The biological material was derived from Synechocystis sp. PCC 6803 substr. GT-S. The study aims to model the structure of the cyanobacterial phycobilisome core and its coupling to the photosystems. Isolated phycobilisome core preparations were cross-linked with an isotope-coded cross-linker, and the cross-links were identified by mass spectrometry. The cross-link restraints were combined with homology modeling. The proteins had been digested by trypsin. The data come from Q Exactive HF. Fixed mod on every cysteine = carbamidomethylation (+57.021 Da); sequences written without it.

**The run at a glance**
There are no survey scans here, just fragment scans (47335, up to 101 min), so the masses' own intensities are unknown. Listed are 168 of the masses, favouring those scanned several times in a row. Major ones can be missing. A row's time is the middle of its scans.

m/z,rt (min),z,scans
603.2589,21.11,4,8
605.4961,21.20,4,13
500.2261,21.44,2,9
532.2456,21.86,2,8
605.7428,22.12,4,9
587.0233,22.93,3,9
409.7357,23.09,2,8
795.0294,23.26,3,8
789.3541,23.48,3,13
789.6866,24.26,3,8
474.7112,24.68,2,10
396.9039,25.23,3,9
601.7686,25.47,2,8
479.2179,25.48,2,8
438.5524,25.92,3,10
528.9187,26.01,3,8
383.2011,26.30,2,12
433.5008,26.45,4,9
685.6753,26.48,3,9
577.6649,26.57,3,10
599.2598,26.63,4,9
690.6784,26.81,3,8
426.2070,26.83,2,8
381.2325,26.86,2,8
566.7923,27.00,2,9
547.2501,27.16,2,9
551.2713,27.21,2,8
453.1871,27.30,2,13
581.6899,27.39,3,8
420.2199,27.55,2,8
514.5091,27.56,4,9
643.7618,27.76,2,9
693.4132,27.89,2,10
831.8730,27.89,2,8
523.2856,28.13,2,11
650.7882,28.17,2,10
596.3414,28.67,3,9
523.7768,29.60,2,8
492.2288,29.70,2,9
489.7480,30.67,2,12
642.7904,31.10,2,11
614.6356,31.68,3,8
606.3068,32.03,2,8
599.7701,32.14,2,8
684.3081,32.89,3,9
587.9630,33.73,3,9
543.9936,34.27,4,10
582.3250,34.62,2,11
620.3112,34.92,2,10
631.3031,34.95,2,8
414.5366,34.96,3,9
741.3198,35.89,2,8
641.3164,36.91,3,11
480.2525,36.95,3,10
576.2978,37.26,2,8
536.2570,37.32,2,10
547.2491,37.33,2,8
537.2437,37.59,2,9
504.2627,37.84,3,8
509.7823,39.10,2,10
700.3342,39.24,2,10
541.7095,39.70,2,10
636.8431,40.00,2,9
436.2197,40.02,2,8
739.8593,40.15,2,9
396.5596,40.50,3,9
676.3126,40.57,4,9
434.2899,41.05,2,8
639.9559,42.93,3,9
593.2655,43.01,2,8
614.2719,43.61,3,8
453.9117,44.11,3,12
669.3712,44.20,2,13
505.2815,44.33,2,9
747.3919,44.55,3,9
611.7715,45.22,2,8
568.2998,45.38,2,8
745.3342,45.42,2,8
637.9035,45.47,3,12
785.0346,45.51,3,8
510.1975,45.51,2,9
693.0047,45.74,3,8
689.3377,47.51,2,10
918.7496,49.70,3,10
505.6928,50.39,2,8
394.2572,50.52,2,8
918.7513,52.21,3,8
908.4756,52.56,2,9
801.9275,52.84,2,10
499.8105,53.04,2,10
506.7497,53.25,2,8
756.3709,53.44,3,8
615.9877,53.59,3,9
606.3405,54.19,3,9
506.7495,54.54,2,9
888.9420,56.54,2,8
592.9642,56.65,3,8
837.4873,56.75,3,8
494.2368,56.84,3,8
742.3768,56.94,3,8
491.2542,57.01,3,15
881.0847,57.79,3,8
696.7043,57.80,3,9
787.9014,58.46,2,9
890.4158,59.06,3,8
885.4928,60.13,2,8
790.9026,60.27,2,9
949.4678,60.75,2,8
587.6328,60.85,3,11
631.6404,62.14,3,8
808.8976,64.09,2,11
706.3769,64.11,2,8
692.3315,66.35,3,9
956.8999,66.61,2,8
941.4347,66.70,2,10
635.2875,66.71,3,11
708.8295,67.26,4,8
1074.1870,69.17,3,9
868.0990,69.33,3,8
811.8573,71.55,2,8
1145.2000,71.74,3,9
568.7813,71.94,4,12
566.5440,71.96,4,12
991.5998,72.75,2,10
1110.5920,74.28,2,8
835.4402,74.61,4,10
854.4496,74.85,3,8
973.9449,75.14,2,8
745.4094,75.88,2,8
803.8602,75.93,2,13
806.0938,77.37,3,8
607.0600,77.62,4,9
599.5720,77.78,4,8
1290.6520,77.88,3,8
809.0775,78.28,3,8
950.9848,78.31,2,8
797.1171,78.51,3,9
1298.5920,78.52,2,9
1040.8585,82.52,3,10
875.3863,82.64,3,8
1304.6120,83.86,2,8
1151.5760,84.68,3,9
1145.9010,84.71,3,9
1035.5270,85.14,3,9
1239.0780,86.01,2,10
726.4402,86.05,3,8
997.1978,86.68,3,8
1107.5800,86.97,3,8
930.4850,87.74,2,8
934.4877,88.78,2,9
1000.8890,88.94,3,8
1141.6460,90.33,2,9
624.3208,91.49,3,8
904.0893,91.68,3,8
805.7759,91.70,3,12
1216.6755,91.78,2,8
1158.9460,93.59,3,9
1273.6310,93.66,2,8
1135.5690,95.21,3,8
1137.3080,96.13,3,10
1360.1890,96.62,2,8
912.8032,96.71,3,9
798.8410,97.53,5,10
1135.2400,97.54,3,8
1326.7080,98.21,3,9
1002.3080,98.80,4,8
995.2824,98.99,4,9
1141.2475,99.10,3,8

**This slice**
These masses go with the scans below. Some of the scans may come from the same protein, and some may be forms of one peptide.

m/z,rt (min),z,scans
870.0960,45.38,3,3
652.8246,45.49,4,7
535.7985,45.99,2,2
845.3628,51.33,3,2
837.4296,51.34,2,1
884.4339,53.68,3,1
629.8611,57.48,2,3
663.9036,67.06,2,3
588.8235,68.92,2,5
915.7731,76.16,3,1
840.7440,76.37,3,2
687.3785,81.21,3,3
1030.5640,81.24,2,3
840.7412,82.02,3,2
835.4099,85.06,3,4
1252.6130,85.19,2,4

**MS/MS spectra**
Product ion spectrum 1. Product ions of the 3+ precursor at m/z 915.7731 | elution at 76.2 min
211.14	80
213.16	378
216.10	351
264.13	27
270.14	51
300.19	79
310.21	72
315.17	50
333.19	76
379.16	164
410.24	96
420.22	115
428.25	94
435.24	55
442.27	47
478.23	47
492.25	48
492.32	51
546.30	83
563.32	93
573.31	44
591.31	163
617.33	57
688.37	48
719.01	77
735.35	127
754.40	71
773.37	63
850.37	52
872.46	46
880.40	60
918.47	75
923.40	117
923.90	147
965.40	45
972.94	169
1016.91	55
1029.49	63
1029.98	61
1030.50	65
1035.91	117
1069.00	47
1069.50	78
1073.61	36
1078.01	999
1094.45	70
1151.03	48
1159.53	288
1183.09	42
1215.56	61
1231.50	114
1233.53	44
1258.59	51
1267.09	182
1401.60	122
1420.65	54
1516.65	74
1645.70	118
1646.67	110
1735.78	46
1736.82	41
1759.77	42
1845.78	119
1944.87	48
Sequence: LVSQYPIVSIEDGLHEDDWESWK (prob. 99%)
Source protein: Enolase (eno, P77972)
Fragment matches: 211.14 internal PI, 213.16 b2, 216.10 internal SQ, 300.19 b3, 310.21 internal PIV, 315.17 internal VSQ, 333.19 y2, 379.16 internal SQY, 410.24 b4-H2O, 420.22 y3, 428.25 b4, 478.23 internal VSQY, 563.32 a5, 573.31 b5-H2O, 591.31 b5, 688.37 b6, 735.35 y5, 850.37 y6, 923.40 y15²⁺, 923.90 y15²⁺ 13C, 965.40 y7, 972.94 y16²⁺, 1029.49 y17²⁺, 1069.00 y18-H2O²⁺, 1069.50 y18-NH3²⁺, 1078.01 y18²⁺, 1094.45 y8, 1151.03 y19-NH3²⁺, 1159.53 y19²⁺, 1231.50 y9, 1258.59 y21-NH3²⁺, 1267.09 y21²⁺, 1401.60 y11, 1516.65 y12, 1645.70 y13, 1845.78 y15, 1944.87 y16

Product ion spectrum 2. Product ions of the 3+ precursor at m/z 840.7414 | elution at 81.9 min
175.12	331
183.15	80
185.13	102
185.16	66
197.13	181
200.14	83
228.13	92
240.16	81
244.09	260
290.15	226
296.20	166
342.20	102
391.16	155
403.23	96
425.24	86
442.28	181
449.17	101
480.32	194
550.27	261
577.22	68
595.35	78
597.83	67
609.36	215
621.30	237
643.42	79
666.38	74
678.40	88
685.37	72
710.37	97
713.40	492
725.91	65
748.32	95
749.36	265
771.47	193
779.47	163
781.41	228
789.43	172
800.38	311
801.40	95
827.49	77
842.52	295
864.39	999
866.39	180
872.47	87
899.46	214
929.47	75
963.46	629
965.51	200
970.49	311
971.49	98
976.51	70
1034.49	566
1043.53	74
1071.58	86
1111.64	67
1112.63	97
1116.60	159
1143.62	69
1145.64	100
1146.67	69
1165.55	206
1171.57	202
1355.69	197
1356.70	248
Sequence: IAPVVEGLDAFDQMAVDQAM[Oxidation]IDR (prob. 99%)
Source protein: Enolase (eno, P77972)
Fragment matches: 175.12 y1, 185.13 b2, 197.13 internal PV, 244.09 internal DQ, 290.15 y2, 296.20 internal PVV, 391.16 internal FDQ, 403.23 y3, 425.24 internal PVVE, 449.17 internal DAFD, 480.32 b5, 550.27 y4, 595.35 internal PVVEGL, 609.36 b6, 621.30 y5, 666.38 b7, 685.37 y6-CH4SO, 749.36 y6, 779.47 b8, 800.38 y7-CH4SO, 864.39 y7, 899.46 y8-CH4SO, 963.46 y8, 970.49 y9-CH4SO, 1034.49 y9, 1165.55 y10, 1355.69 b13, 1356.70 b13 13C

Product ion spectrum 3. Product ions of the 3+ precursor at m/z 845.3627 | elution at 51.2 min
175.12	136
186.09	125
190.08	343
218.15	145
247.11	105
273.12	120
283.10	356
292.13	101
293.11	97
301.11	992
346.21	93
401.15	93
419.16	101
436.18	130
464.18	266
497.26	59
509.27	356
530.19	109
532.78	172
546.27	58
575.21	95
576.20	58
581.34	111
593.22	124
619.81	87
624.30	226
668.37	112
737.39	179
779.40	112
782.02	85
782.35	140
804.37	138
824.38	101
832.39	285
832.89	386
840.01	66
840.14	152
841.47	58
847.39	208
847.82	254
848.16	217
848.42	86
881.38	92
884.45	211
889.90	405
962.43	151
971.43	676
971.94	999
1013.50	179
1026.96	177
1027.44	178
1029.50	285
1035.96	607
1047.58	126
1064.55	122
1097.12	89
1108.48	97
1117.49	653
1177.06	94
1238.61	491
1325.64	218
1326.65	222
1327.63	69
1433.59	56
Sequence: N[Deamidated]GQYEYDGGSHSPQEFIDYQAK (prob. 95%)
Source protein: Enolase (eno, P77972)
Fragment matches: 186.09 internal GQ, 218.15 y2, 273.12 a3, 283.10 b3-H2O, 292.13 internal QY, 293.11 internal YE, 301.11 b3, 346.21 y3, 436.18 a4, 464.18 b4, 509.27 y4, 575.21 b5-H2O, 576.20 b5-NH3, 593.22 b5, 619.81 y10²⁺, 624.30 y5, 737.39 y6, 832.39 y15²⁺, 832.89 y15²⁺ 13C, 881.38 y16-NH3²⁺, 884.45 y7, 889.90 y16²⁺, 962.43 y17-H2O²⁺, 971.43 y17²⁺, 971.94 y17²⁺ 13C, 1013.50 y8, 1026.96 y18-H2O²⁺, 1027.44 y18-NH3²⁺, 1035.96 y18²⁺, 1108.48 y19-H2O²⁺, 1117.49 y19²⁺, 1238.61 y10, 1325.64 y11, 1326.65 y11 13C

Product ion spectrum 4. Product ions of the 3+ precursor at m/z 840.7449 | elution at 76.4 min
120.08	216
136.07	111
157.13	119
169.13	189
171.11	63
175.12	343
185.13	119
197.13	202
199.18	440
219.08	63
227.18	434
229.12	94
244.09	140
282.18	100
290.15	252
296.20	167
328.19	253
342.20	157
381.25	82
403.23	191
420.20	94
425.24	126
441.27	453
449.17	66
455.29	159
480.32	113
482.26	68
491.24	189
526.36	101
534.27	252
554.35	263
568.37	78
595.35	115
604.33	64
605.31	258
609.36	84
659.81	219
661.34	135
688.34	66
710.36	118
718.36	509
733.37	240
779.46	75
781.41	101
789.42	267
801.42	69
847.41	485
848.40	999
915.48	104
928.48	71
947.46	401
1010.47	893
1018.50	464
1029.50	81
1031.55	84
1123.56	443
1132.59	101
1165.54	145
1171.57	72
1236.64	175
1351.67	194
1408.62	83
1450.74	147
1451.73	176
Same precursor as scan 2, but 5 min earlier. A modification may sit on another residue here, which would move the fragments between the two sites. Recurring here: scan 2's b2, b5, b6, b8, y1, y2, y3 and y10.
Sequence: IAPVVEGLDAFDQM[Oxidation]AVDQAMIDR (prob. 99%)
Source protein: Enolase (eno, P77972)
Fragment matches: 120.08 imm(F), 157.13 a2, 175.12 y1, 185.13 b2, 282.18 b3, 290.15 y2, 296.20 internal PVV, 328.19 internal VVE, 381.25 b4, 403.23 y3, 425.24 internal PVVE, 449.17 internal DAFD, 480.32 b5, 482.26 internal PVVEG, 534.27 y4, 605.31 y5, 609.36 b6, 733.37 y6, 779.46 b8, 848.40 y7, 947.46 y8, 1018.50 y9, 1165.54 y10, 1408.62 y12

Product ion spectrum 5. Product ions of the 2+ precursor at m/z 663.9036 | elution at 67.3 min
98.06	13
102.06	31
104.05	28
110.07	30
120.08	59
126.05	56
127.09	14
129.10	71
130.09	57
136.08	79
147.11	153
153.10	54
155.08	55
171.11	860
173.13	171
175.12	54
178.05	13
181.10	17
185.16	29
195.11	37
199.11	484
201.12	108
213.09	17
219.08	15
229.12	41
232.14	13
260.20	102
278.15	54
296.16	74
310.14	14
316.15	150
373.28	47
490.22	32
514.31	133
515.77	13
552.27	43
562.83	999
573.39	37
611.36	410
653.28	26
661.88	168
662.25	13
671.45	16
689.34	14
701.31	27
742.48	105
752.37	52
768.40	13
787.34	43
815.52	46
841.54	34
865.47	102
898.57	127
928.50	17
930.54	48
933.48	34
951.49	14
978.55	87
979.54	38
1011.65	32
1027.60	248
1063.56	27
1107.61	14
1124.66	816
Sequence: SIDLGVANAILIK (prob. 99%)
Source protein: Enolase (eno, P77972)
Fragment matches: 129.10 y1-H2O, 130.09 y1-NH3, 147.11 y1, 173.13 a2, 201.12 b2, 260.20 y2, 316.15 b3, 373.28 y3, 671.45 y6, 742.48 y7, 841.54 y8, 898.57 y9, 1011.65 y10

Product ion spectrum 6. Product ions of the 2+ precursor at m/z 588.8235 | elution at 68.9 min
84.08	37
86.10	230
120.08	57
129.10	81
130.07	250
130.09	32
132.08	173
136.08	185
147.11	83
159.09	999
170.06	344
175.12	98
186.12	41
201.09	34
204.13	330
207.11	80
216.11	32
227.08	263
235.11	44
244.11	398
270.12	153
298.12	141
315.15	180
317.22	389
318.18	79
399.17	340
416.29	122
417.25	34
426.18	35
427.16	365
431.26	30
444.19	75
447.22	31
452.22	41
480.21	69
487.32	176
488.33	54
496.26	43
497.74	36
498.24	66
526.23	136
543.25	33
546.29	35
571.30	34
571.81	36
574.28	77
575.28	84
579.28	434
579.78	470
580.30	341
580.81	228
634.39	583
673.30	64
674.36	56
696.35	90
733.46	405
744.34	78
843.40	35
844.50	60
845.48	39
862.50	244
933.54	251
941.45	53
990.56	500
Sequence: WGAEVFAVLGK (prob. 99%)
Source protein: Enolase (eno, P77972)
Fragment matches: 84.08 imm(K-NH3), 86.10 imm(L/I), 120.08 imm(F), 129.10 y1-H2O, 130.09 y1-NH3, 147.11 y1, 159.09 imm(W), 186.12 y2-H2O, 201.09 internal AE, 204.13 y2, 216.11 a2, 244.11 b2, 315.15 b3, 317.22 y3, 318.18 internal VFA, 416.29 y4, 417.25 internal VFAV, 426.18 b4-H2O, 431.26 internal FAVL, 444.19 b4, 447.22 internal AEVF, 487.32 y5, 543.25 b5, 634.39 y6, 733.46 y7, 862.50 y8, 933.54 y9, 990.56 y10

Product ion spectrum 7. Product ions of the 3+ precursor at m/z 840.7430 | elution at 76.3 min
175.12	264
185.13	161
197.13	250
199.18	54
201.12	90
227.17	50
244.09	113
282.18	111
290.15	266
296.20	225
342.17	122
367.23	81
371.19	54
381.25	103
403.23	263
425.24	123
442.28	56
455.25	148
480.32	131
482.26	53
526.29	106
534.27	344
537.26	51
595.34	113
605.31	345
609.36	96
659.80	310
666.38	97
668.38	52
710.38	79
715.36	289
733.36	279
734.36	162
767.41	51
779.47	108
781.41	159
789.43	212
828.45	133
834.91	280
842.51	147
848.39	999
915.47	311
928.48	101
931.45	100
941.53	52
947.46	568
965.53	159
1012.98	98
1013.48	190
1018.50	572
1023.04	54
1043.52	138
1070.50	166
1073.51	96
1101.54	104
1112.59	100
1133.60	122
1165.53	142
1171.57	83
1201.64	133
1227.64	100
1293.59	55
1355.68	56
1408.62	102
Same precursor as scan 2, but 6 min earlier. A modification may sit on another residue here, which would move the fragments between the two sites. Recurring here: scan 2's b6, b7, b8, b13, y1, y2, y3 and y10.
Sequence: IAPVVEGLDAFDQM[Oxidation]AVDQAMIDR (prob. 99%)
Source protein: Enolase (eno, P77972)
Fragment matches: 175.12 y1, 185.13 b2, 197.13 internal PV, 244.09 internal DQ, 282.18 b3, 290.15 y2, 296.20 internal PVV, 367.23 internal APVV, 381.25 b4, 403.23 y3, 425.24 internal PVVE, 480.32 b5, 482.26 internal PVVEG, 534.27 y4, 595.34 internal PVVEGL, 605.31 y5, 609.36 b6, 666.38 b7, 715.36 y6-H2O, 733.36 y6, 779.47 b8, 848.39 y7, 947.46 y8, 965.53 b10, 1018.50 y9, 1101.54 y10-CH4SO, 1112.59 b11, 1165.53 y10, 1293.59 y11, 1355.68 b13, 1408.62 y12

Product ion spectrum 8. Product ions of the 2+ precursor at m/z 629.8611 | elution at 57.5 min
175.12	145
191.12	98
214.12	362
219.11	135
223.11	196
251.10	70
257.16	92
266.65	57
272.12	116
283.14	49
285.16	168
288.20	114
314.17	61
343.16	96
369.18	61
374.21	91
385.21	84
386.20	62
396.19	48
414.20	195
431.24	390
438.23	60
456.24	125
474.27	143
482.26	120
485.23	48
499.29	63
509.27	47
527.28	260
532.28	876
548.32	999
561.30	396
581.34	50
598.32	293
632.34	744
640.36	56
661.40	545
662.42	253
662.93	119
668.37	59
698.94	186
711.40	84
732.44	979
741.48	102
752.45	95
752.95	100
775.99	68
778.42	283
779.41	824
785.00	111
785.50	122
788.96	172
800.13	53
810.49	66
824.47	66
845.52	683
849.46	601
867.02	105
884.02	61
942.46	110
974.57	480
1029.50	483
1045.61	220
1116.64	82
Sequence: AAAAELAIPLYR (prob. 99%)
Source protein: Enolase (eno, P77972)
Fragment matches: 175.12 y1, 214.12 b3, 257.16 a4, 272.12 internal AAE, 285.16 b4, 314.17 internal AEL, 343.16 internal AAAE, 385.21 internal AAEL, 386.20 a5, 396.19 b5-H2O, 414.20 b5, 499.29 a6, 509.27 b6-H2O, 527.28 b6, 548.32 y4, 598.32 b7, 661.40 y5, 711.40 b8, 732.44 y6, 845.52 y7, 974.57 y8, 1045.61 y9, 1116.64 y10

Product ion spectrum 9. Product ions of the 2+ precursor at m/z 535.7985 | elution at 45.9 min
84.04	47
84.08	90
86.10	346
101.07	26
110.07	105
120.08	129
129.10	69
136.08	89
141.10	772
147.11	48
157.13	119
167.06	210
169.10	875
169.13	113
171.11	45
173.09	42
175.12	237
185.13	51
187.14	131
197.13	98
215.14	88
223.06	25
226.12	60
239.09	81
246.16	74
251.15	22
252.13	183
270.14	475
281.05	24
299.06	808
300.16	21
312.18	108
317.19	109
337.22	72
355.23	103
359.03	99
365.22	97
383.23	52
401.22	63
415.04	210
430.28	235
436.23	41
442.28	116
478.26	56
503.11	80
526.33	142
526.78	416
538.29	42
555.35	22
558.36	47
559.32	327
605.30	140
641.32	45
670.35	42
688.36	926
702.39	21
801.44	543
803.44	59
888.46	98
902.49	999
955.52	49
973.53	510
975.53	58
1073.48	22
Sequence: PATIEEIAAR (prob. 90%)
Source protein: Enolase (eno, P77972)
Fragment matches: 84.04 imm(E-H2O), 86.10 imm(L/I), 141.10 a2, 157.13 internal IA-CO, 169.10 b2, 173.09 internal AT, 175.12 y1, 185.13 internal IA, 187.14 internal TI-CO, 197.13 internal TI-H2O, 215.14 internal TI, 246.16 y2, 252.13 b3-H2O, 270.14 b3, 317.19 y3, 355.23 a4, 365.22 b4-H2O, 383.23 b4, 430.28 y4, 478.26 y9-H2O²⁺, 526.78 prec-H2O²⁺, 559.32 y5, 641.32 b6, 670.35 y6-H2O, 688.36 y6, 801.44 y7, 902.49 y8, 955.52 y9-H2O, 973.53 y9

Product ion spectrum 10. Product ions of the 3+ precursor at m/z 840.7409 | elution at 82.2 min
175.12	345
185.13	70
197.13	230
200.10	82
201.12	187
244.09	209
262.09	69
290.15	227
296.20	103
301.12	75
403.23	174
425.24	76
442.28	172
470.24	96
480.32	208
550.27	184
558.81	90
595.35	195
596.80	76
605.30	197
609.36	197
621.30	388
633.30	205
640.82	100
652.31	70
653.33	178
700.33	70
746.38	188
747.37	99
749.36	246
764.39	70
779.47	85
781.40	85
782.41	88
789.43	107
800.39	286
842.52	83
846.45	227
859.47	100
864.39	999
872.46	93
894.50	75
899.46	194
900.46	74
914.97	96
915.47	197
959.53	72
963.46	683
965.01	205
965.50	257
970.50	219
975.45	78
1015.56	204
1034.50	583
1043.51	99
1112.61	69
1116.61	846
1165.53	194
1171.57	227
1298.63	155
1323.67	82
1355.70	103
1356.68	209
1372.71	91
Same precursor as scan 2 and at about the same time. The peaks in common include that scan's y3, y4, y5, y6, y7, y8, y9 and y10.
Sequence: IAPVVEGLDAFDQMAVDQAM[Oxidation]IDR (prob. 99%)
Source protein: Enolase (eno, P77972)
Fragment matches: 175.12 y1, 185.13 b2, 197.13 internal PV, 200.10 internal QA, 244.09 internal DQ, 290.15 y2, 296.20 internal PVV, 403.23 y3, 425.24 internal PVVE, 480.32 b5, 550.27 y4, 595.35 internal PVVEGL, 609.36 b6, 621.30 y5, 749.36 y6, 779.47 b8, 800.39 y7-CH4SO, 864.39 y7, 894.50 b9, 899.46 y8-CH4SO, 963.46 y8, 970.50 y9-CH4SO, 1034.50 y9, 1112.61 b11, 1165.53 y10

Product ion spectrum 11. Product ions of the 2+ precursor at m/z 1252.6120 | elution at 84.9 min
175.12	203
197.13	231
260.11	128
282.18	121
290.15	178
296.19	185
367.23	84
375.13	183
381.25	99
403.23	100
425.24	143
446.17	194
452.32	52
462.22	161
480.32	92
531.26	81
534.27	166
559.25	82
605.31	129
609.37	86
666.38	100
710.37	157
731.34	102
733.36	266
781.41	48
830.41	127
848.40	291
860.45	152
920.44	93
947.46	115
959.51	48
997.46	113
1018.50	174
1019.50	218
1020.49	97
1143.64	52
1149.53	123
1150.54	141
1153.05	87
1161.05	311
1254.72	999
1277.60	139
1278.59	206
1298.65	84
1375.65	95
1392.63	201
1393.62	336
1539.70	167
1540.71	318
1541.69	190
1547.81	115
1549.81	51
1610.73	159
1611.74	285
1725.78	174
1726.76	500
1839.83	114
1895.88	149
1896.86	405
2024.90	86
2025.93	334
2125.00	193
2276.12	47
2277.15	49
Compared with scan 10, this peptide measures about 15.99 Da lighter. Shared peaks include that scan's b5, b6, y1, y2 and y3. Shifted by that mass: scan 10's y4 to 534.27, y5 to 605.31, y6 to 733.36, y7 to 848.40, y8 to 947.46.
Sequence: IAPVVEGLDAFDQMAVDQAMIDR (prob. 99%)
Source protein: Enolase (eno, P77972)
Fragment matches: 175.12 y1, 282.18 b3, 290.15 y2, 296.19 internal PVV, 367.23 internal APVV, 375.13 internal DQM, 381.25 b4, 403.23 y3, 425.24 internal PVVE, 446.17 internal DQMA, 452.32 a5, 480.32 b5, 534.27 y4, 605.31 y5, 609.37 b6, 666.38 b7, 733.36 y6, 848.40 y7, 947.46 y8, 1018.50 y9, 1019.50 y9 13C, 1149.53 y10, 1277.60 y11, 1278.59 y11 13C, 1392.63 y12, 1393.62 y12 13C, 1539.70 y13, 1610.73 y14, 1611.74 y14 13C, 1725.78 y15, 1895.88 y17, 2024.90 y18

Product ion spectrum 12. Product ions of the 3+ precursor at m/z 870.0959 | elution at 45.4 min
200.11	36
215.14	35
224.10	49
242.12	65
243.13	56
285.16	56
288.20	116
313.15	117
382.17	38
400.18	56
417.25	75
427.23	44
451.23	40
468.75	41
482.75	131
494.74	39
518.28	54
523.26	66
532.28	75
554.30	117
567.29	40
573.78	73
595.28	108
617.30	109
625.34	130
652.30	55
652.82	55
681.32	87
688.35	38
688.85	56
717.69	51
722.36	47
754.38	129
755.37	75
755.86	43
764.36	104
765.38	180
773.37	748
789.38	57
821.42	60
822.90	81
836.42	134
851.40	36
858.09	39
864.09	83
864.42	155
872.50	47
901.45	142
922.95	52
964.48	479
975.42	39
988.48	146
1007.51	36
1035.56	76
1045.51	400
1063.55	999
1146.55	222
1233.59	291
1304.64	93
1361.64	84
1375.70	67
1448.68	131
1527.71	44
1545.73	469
Sequence: LESGAHGIAQVPSGASTGSFEAHELR (prob. 99%)
Source protein: Enolase (eno, P77972)
Fragment matches: 243.13 b2, 288.20 y2, 313.15 internal PSGA, 400.18 internal PSGAS, 417.25 y3, 451.23 y7²⁺, 482.75 b10²⁺, 494.74 y8²⁺, 523.26 y9²⁺, 532.28 b11²⁺, 554.30 y4, 567.29 a6, 573.78 y10²⁺, 595.28 b6, 617.30 y11²⁺, 625.34 y5, 652.30 b7, 681.32 y13²⁺, 688.35 b15²⁺, 688.85 b15²⁺ 13C, 754.38 y6, 764.36 y15-H2O²⁺, 765.38 b8, 773.37 y15²⁺, 789.38 y24³⁺, 822.90 y16²⁺, 836.42 b9, 864.09 prec-H2O³⁺, 864.42 prec-NH3³⁺, 901.45 y7, 964.48 b10, 988.48 y8, 1007.51 y20²⁺, 1035.56 a11, 1045.51 y9, 1063.55 b11, 1146.55 y10, 1233.59 y11, 1304.64 prec²⁺, 1361.64 y13, 1375.70 b15, 1448.68 y14, 1527.71 y15-H2O, 1545.73 y15

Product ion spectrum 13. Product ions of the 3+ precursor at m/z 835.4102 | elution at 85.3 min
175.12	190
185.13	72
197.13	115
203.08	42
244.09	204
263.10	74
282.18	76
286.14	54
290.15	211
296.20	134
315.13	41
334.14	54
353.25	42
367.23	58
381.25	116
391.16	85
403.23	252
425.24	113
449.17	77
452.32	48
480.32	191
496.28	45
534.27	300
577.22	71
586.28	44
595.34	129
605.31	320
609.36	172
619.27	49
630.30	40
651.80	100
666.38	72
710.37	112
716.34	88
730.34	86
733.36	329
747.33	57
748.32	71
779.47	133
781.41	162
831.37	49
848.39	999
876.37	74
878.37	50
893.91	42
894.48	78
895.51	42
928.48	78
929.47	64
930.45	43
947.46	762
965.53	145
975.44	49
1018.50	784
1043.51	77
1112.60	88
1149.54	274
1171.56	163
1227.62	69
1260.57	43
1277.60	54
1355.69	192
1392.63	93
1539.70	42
The same neutral mass as scan 11, at another charge and at about the same time. Shared peaks include that scan's y6, y7, y8, y9, y10, y11, y12 and y13.
Sequence: IAPVVEGLDAFDQMAVDQAMIDR (prob. 99%)
Source protein: Enolase (eno, P77972)
Fragment matches: 175.12 y1, 185.13 b2, 197.13 internal PV, 203.08 internal MA, 244.09 internal DQ, 263.10 internal FD, 282.18 b3, 286.14 internal VEG, 290.15 y2, 296.20 internal PVV, 315.13 internal DQA, 334.14 internal DAF, 353.25 a4, 367.23 internal APVV, 381.25 b4, 391.16 internal FDQ, 403.23 y3, 425.24 internal PVVE, 449.17 internal DAFD, 452.32 a5, 480.32 b5, 534.27 y4, 595.34 internal PVVEGL, 605.31 y5, 609.36 b6, 630.30 y11-H2O²⁺, 666.38 b7, 716.34 y6-NH3, 733.36 y6, 779.47 b8, 831.37 y7-NH3, 848.39 y7, 947.46 y8, 965.53 b10, 1018.50 y9, 1112.60 b11, 1149.54 y10, 1227.62 b12, 1260.57 y11-NH3, 1277.60 y11, 1355.69 b13, 1392.63 y12, 1539.70 y13

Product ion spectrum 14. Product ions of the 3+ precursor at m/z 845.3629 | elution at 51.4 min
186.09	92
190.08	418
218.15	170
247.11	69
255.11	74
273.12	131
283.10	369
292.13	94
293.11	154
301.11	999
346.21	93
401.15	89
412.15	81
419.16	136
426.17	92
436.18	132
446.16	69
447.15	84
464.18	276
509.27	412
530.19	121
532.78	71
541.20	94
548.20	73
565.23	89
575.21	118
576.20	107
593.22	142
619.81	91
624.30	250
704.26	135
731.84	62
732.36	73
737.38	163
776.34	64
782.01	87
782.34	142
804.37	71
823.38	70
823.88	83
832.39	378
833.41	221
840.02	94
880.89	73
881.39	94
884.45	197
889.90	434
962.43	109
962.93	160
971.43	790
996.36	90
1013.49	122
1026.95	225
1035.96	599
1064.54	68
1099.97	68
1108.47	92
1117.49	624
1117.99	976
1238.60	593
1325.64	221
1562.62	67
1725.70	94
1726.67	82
The same precursor as scan 3 and at about the same time. Recurring here: that scan's y10, y10²⁺, y11, y15²⁺, y16²⁺, y17²⁺, y18²⁺ and y19²⁺.
Sequence: N[Deamidated]GQYEYDGGSHSPQEFIDYQAK (prob. 95%)
Source protein: Enolase (eno, P77972)
Fragment matches: 186.09 internal GQ, 218.15 y2, 273.12 a3, 283.10 b3-H2O, 292.13 internal QY, 293.11 internal YE, 301.11 b3, 346.21 y3, 436.18 a4, 446.16 b4-H2O, 447.15 b4-NH3, 464.18 b4, 509.27 y4, 565.23 a5, 575.21 b5-H2O, 576.20 b5-NH3, 593.22 b5, 619.81 y10²⁺, 624.30 y5, 731.84 y12²⁺, 737.38 y6, 823.38 y15-H2O²⁺, 823.88 y15-NH3²⁺, 832.39 y15²⁺, 880.89 y16-H2O²⁺, 881.39 y16-NH3²⁺, 884.45 y7, 889.90 y16²⁺, 962.43 y17-H2O²⁺, 962.93 y17-NH3²⁺, 971.43 y17²⁺, 1013.49 y8, 1026.95 y18-H2O²⁺, 1035.96 y18²⁺, 1108.47 y19-H2O²⁺, 1117.49 y19²⁺, 1117.99 y19²⁺ 13C, 1238.60 y10, 1325.64 y11

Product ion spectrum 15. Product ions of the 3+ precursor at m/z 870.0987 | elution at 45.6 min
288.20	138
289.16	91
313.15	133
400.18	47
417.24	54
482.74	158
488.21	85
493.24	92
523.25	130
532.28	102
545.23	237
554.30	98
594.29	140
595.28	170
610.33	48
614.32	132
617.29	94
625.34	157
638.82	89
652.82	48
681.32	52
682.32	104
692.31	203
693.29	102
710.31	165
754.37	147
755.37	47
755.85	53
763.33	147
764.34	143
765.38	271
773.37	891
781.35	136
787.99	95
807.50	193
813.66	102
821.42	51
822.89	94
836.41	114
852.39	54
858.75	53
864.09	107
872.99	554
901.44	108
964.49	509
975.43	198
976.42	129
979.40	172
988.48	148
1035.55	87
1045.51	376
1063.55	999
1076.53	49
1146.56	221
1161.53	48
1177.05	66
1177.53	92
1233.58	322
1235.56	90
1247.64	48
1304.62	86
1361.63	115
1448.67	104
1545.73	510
Same precursor as scan 12 and at about the same time. The peaks in common include that scan's y11, y11²⁺, y13, y13²⁺, y14, y15, y15²⁺ and y16²⁺.
Sequence: LESGAHGIAQVPSGASTGSFEAHELR (prob. 99%)
Source protein: Enolase (eno, P77972)
Fragment matches: 288.20 y2, 313.15 internal PSGA, 400.18 internal PSGAS, 417.24 y3, 482.74 b10²⁺, 523.25 y9²⁺, 532.28 b11²⁺, 554.30 y4, 595.28 b6, 617.29 y11²⁺, 625.34 y5, 652.82 y12²⁺, 681.32 y13²⁺, 754.37 y6, 764.34 y15-H2O²⁺, 765.38 b8, 773.37 y15²⁺, 822.89 y16²⁺, 836.41 b9, 864.09 prec-H2O³⁺, 901.44 y7, 964.49 b10, 988.48 y8, 1035.55 a11, 1045.51 y9, 1063.55 b11, 1146.56 y10, 1233.58 y11, 1247.64 b13, 1304.62 y12, 1361.63 y13, 1448.67 y14, 1545.73 y15

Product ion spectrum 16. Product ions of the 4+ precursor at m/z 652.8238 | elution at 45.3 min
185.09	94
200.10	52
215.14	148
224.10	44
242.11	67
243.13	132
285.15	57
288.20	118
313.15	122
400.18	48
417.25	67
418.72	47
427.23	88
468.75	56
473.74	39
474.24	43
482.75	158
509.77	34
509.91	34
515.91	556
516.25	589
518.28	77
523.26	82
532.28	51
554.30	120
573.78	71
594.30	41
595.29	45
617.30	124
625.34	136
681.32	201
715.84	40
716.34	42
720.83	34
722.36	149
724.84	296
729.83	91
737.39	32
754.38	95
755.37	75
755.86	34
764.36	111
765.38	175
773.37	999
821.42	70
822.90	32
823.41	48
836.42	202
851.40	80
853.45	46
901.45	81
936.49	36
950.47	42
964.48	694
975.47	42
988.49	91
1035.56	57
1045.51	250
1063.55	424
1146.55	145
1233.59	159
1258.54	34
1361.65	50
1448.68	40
Same neutral mass as scan 12, in a different charge state and at about the same time. Recurring here: scan 12's y10²⁺, y11, y11²⁺, y13, y13²⁺, y14, y15²⁺ and y16²⁺.
Sequence: LESGAHGIAQVPSGASTGSFEAHELR (prob. 99%)
Source protein: Enolase (eno, P77972)
Fragment matches: 185.09 internal PS, 200.10 internal AQ, 215.14 a2, 224.10 internal PSG-H2O, 242.11 internal PSG, 243.13 b2, 288.20 y2, 313.15 internal PSGA, 400.18 internal PSGAS, 417.25 y3, 418.72 b9²⁺, 473.74 b10-H2O²⁺, 474.24 b10-H2O²⁺ 13C, 482.75 b10²⁺, 515.91 y15³⁺, 516.25 y15³⁺ 13C, 532.28 b11²⁺, 554.30 y4, 573.78 y10²⁺, 595.29 b6, 617.30 y11²⁺, 625.34 y5, 681.32 y13²⁺, 715.84 y14-H2O²⁺, 716.34 y14-H2O²⁺ 13C, 724.84 y14²⁺, 737.39 a8, 754.38 y6, 764.36 y15-H2O²⁺, 765.38 b8, 773.37 y15²⁺, 822.90 y16²⁺, 836.42 b9, 901.45 y7, 936.49 a10, 964.48 b10, 988.49 y8, 1035.56 a11, 1045.51 y9, 1063.55 b11, 1146.55 y10, 1233.59 y11, 1361.65 y13, 1448.68 y14

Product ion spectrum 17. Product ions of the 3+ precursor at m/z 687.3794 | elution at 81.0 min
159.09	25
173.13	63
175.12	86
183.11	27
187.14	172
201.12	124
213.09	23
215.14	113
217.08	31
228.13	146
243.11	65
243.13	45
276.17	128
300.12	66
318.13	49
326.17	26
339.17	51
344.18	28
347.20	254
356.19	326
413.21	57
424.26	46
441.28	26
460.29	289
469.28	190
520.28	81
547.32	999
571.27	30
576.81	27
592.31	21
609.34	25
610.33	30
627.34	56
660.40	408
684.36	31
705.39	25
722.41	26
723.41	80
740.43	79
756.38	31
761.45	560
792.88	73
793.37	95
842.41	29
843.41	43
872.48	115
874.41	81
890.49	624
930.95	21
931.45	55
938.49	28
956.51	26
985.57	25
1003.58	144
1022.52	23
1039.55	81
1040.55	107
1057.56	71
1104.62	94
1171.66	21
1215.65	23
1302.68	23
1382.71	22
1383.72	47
Sequence: LNQIGTLSETLETISLATR (prob. 99%)
Source protein: Enolase (eno, P77972)
Fragment matches: 173.13 internal LS-CO, 175.12 y1, 183.11 internal LS-H2O, 187.14 internal TL-CO, 201.12 internal LS, 215.14 internal TL, 217.08 internal SE, 228.13 b2, 243.11 internal NQ, 276.17 y2, 300.12 internal SET-H2O, 318.13 internal SET, 326.17 internal ETL-H2O, 339.17 b3-NH3, 344.18 internal ETL, 347.20 y3, 356.19 b3, 441.28 a4, 460.29 y4, 469.28 b4, 547.32 y5, 609.34 b6-H2O, 627.34 b6, 660.40 y6, 722.41 b7-H2O, 723.41 b7-NH3, 740.43 b7, 761.45 y7, 872.48 y8-H2O, 890.49 y8, 938.49 b9-H2O, 956.51 b9, 985.57 y9-H2O, 1003.58 y9, 1039.55 b10-H2O, 1057.56 b10, 1104.62 y10, 1215.65 y11-H2O, 1302.68 y12-H2O, 1382.71 b13-H2O

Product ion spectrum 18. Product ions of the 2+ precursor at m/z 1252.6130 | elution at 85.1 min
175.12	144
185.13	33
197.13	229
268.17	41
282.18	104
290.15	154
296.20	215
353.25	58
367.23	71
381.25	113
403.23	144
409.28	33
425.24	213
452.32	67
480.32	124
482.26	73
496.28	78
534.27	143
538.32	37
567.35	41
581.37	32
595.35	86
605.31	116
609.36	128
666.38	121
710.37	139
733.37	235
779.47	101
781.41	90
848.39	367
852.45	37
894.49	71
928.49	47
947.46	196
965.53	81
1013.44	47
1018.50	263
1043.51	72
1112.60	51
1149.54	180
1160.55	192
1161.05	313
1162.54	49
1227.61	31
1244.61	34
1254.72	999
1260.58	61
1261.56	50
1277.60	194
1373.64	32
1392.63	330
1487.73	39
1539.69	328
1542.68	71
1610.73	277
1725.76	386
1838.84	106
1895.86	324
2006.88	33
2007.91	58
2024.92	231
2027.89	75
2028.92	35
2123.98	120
Same precursor as scan 11 and at about the same time. Shared peaks include that scan's y10, y11, y12, y13, y14, y15, y17 and y18.
Sequence: IAPVVEGLDAFDQMAVDQAMIDR (prob. 99%)
Source protein: Enolase (eno, P77972)
Fragment matches: 175.12 y1, 185.13 b2, 197.13 internal PV, 268.17 internal APV, 282.18 b3, 290.15 y2, 296.20 internal PVV, 353.25 a4, 367.23 internal APVV, 381.25 b4, 403.23 y3, 425.24 internal PVVE, 452.32 a5, 480.32 b5, 482.26 internal PVVEG, 534.27 y4, 581.37 a6, 595.35 internal PVVEGL, 605.31 y5, 609.36 b6, 666.38 b7, 733.37 y6, 779.47 b8, 848.39 y7, 894.49 b9, 947.46 y8, 965.53 b10, 1018.50 y9, 1112.60 b11, 1149.54 y10, 1160.55 y21²⁺, 1161.05 y21²⁺ 13C, 1260.58 y11-NH3, 1277.60 y11, 1392.63 y12, 1539.69 y13, 1610.73 y14, 1725.76 y15, 1838.84 y16, 1895.86 y17, 2006.88 y18-H2O, 2024.92 y18, 2123.98 y19

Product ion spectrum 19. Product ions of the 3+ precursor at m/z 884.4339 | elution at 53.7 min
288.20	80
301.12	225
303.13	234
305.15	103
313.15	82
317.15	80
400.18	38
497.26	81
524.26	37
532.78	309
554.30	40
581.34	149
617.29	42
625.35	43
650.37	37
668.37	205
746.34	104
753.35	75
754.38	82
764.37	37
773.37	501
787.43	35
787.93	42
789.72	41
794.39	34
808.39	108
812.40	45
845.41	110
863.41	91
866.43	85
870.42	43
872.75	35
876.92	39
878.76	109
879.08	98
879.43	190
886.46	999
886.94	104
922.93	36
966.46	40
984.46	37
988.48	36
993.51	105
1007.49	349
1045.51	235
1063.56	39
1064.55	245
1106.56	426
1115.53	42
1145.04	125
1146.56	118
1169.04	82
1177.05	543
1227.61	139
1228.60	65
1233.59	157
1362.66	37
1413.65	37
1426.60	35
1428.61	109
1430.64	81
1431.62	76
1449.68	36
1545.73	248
Sequence: [Carbamyl]-LESGAHGIAQVPSGASTGSFEAHELR (prob. 30%)
Source protein: Enolase (eno, P77972), if the peptide is right
Fragment matches: 288.20 y2, 313.15 internal PSGA, 400.18 internal PSGAS, 554.30 y4, 617.29 y11²⁺, 625.35 y5, 754.38 y6, 764.37 y15-H2O²⁺, 773.37 y15²⁺, 808.39 b8, 878.76 prec-NH3³⁺, 879.43 b9, 886.94 y17²⁺, 988.48 y8, 1007.49 b10, 1045.51 y9, 1106.56 b11, 1146.56 y10, 1233.59 y11, 1545.73 y15

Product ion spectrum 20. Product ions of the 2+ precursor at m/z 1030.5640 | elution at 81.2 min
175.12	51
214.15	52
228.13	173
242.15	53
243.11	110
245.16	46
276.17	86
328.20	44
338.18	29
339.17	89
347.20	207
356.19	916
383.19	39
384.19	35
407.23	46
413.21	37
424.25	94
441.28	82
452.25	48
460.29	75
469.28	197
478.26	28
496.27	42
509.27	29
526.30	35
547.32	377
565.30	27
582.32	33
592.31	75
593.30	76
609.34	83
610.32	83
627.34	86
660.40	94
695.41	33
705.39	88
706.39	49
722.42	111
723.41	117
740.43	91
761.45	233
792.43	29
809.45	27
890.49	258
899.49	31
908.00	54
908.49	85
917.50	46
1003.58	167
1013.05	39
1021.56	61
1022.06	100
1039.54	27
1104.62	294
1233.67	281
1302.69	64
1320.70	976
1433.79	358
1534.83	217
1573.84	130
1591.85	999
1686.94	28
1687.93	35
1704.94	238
The same neutral mass as scan 17, at another charge and at about the same time. Shared peaks include scan 17's y3, y4, y5, y6, y7, y8, y9 and y10.
Sequence: LNQIGTLSETLETISLATR (prob. 98%)
Source protein: Enolase (eno, P77972)
Fragment matches: 175.12 y1, 214.15 internal QI-CO, 228.13 b2, 242.15 internal QI, 243.11 internal NQ, 276.17 y2, 328.20 a3, 338.18 b3-H2O, 339.17 b3-NH3, 347.20 y3, 356.19 b3, 413.21 internal NQIG, 441.28 a4, 452.25 b4-NH3, 460.29 y4, 469.28 b4, 509.27 b5-NH3, 526.30 b5, 547.32 y5, 609.34 b6-H2O, 610.32 b6-NH3, 627.34 b6, 660.40 y6, 722.42 b7-H2O, 723.41 b7-NH3, 740.43 b7, 761.45 y7, 809.45 b8-H2O, 890.49 y8, 908.00 y17-H2O²⁺, 908.49 y17-NH3²⁺, 1003.58 y9, 1021.56 prec-H2O²⁺, 1022.06 prec-H2O²⁺ 13C, 1039.54 b10-H2O, 1104.62 y10, 1233.67 y11, 1302.69 y12-H2O, 1320.70 y12, 1433.79 y13, 1534.83 y14, 1573.84 y15-H2O, 1591.85 y15, 1704.94 y16

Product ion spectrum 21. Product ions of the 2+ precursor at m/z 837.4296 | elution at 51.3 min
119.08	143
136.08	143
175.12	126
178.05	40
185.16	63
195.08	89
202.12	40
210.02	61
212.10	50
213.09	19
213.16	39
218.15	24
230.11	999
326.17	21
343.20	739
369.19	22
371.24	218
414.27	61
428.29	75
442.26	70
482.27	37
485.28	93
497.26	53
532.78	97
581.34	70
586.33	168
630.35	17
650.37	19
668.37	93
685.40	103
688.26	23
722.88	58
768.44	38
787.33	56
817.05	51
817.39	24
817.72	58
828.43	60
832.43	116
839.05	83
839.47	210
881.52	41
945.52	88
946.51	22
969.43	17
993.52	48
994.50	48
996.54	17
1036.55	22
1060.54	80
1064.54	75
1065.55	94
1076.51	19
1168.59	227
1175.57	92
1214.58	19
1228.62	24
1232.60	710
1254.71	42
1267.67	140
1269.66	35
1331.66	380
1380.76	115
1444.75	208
Sequence: TQLVGDDLM[Oxidation]VTNPVR (prob. 99%)
Source protein: Enolase (eno, P77972)
Fragment matches: 175.12 y1, 185.16 internal LV-CO, 202.12 a2, 212.10 b2-H2O, 213.09 b2-NH3, 213.16 internal LV, 230.11 b2, 326.17 b3-NH3, 343.20 b3, 371.24 y3, 414.27 a4, 442.26 b4, 485.28 y4, 586.33 y5, 668.37 y6-NH3, 685.40 y6, 722.88 y13²⁺, 768.44 y7-CH4SO, 828.43 prec-H2O²⁺, 832.43 y7, 881.52 y8-CH4SO, 945.52 y8, 996.54 y9-CH4SO, 1060.54 y9, 1168.59 y11-CH4SO, 1175.57 y10, 1214.58 y11-H2O, 1232.60 y11, 1267.67 y12-CH4SO, 1331.66 y12, 1444.75 y13

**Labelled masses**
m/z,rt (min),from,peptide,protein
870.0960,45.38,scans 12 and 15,LESGAHGIAQVPSGASTGSFEAHELR,eno
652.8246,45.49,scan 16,LESGAHGIAQVPSGASTGSFEAHELR,eno
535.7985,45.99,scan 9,PATIEEIAAR,eno
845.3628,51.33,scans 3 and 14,N[Deamidated]GQYEYDGGSHSPQEFIDYQAK,eno
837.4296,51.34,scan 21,TQLVGDDLM[Oxidation]VTNPVR,eno
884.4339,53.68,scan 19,[Carbamyl]-LESGAHGIAQVPSGASTGSFEAHELR (only a guess),"eno, if the peptide is right"
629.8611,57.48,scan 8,AAAAELAIPLYR,eno
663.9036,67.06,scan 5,SIDLGVANAILIK,eno
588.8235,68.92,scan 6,WGAEVFAVLGK,eno
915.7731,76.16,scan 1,LVSQYPIVSIEDGLHEDDWESWK,eno
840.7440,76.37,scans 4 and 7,IAPVVEGLDAFDQM[Oxidation]AVDQAMIDR,eno
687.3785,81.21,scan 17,LNQIGTLSETLETISLATR,eno
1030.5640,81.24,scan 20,LNQIGTLSETLETISLATR,eno
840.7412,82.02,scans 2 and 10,IAPVVEGLDAFDQMAVDQAM[Oxidation]IDR,eno
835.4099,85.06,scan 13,IAPVVEGLDAFDQMAVDQAMIDR,eno
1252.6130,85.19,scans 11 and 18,IAPVVEGLDAFDQMAVDQAMIDR,eno

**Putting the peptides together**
- Scans 1, 2, 3, 4, 5, 6, 7, 8, 9, 10, 11, 12, 13, 14, 15, 16, 17, 18, 20 and 21: 10 peptides of Enolase (eno, P77972). These scans cover residues 6-15, 32-57, 80-102, 126-137, 186-196, 257-301, 311-325 and 329-360 of its 432 residues. Scan 19 may belong here too.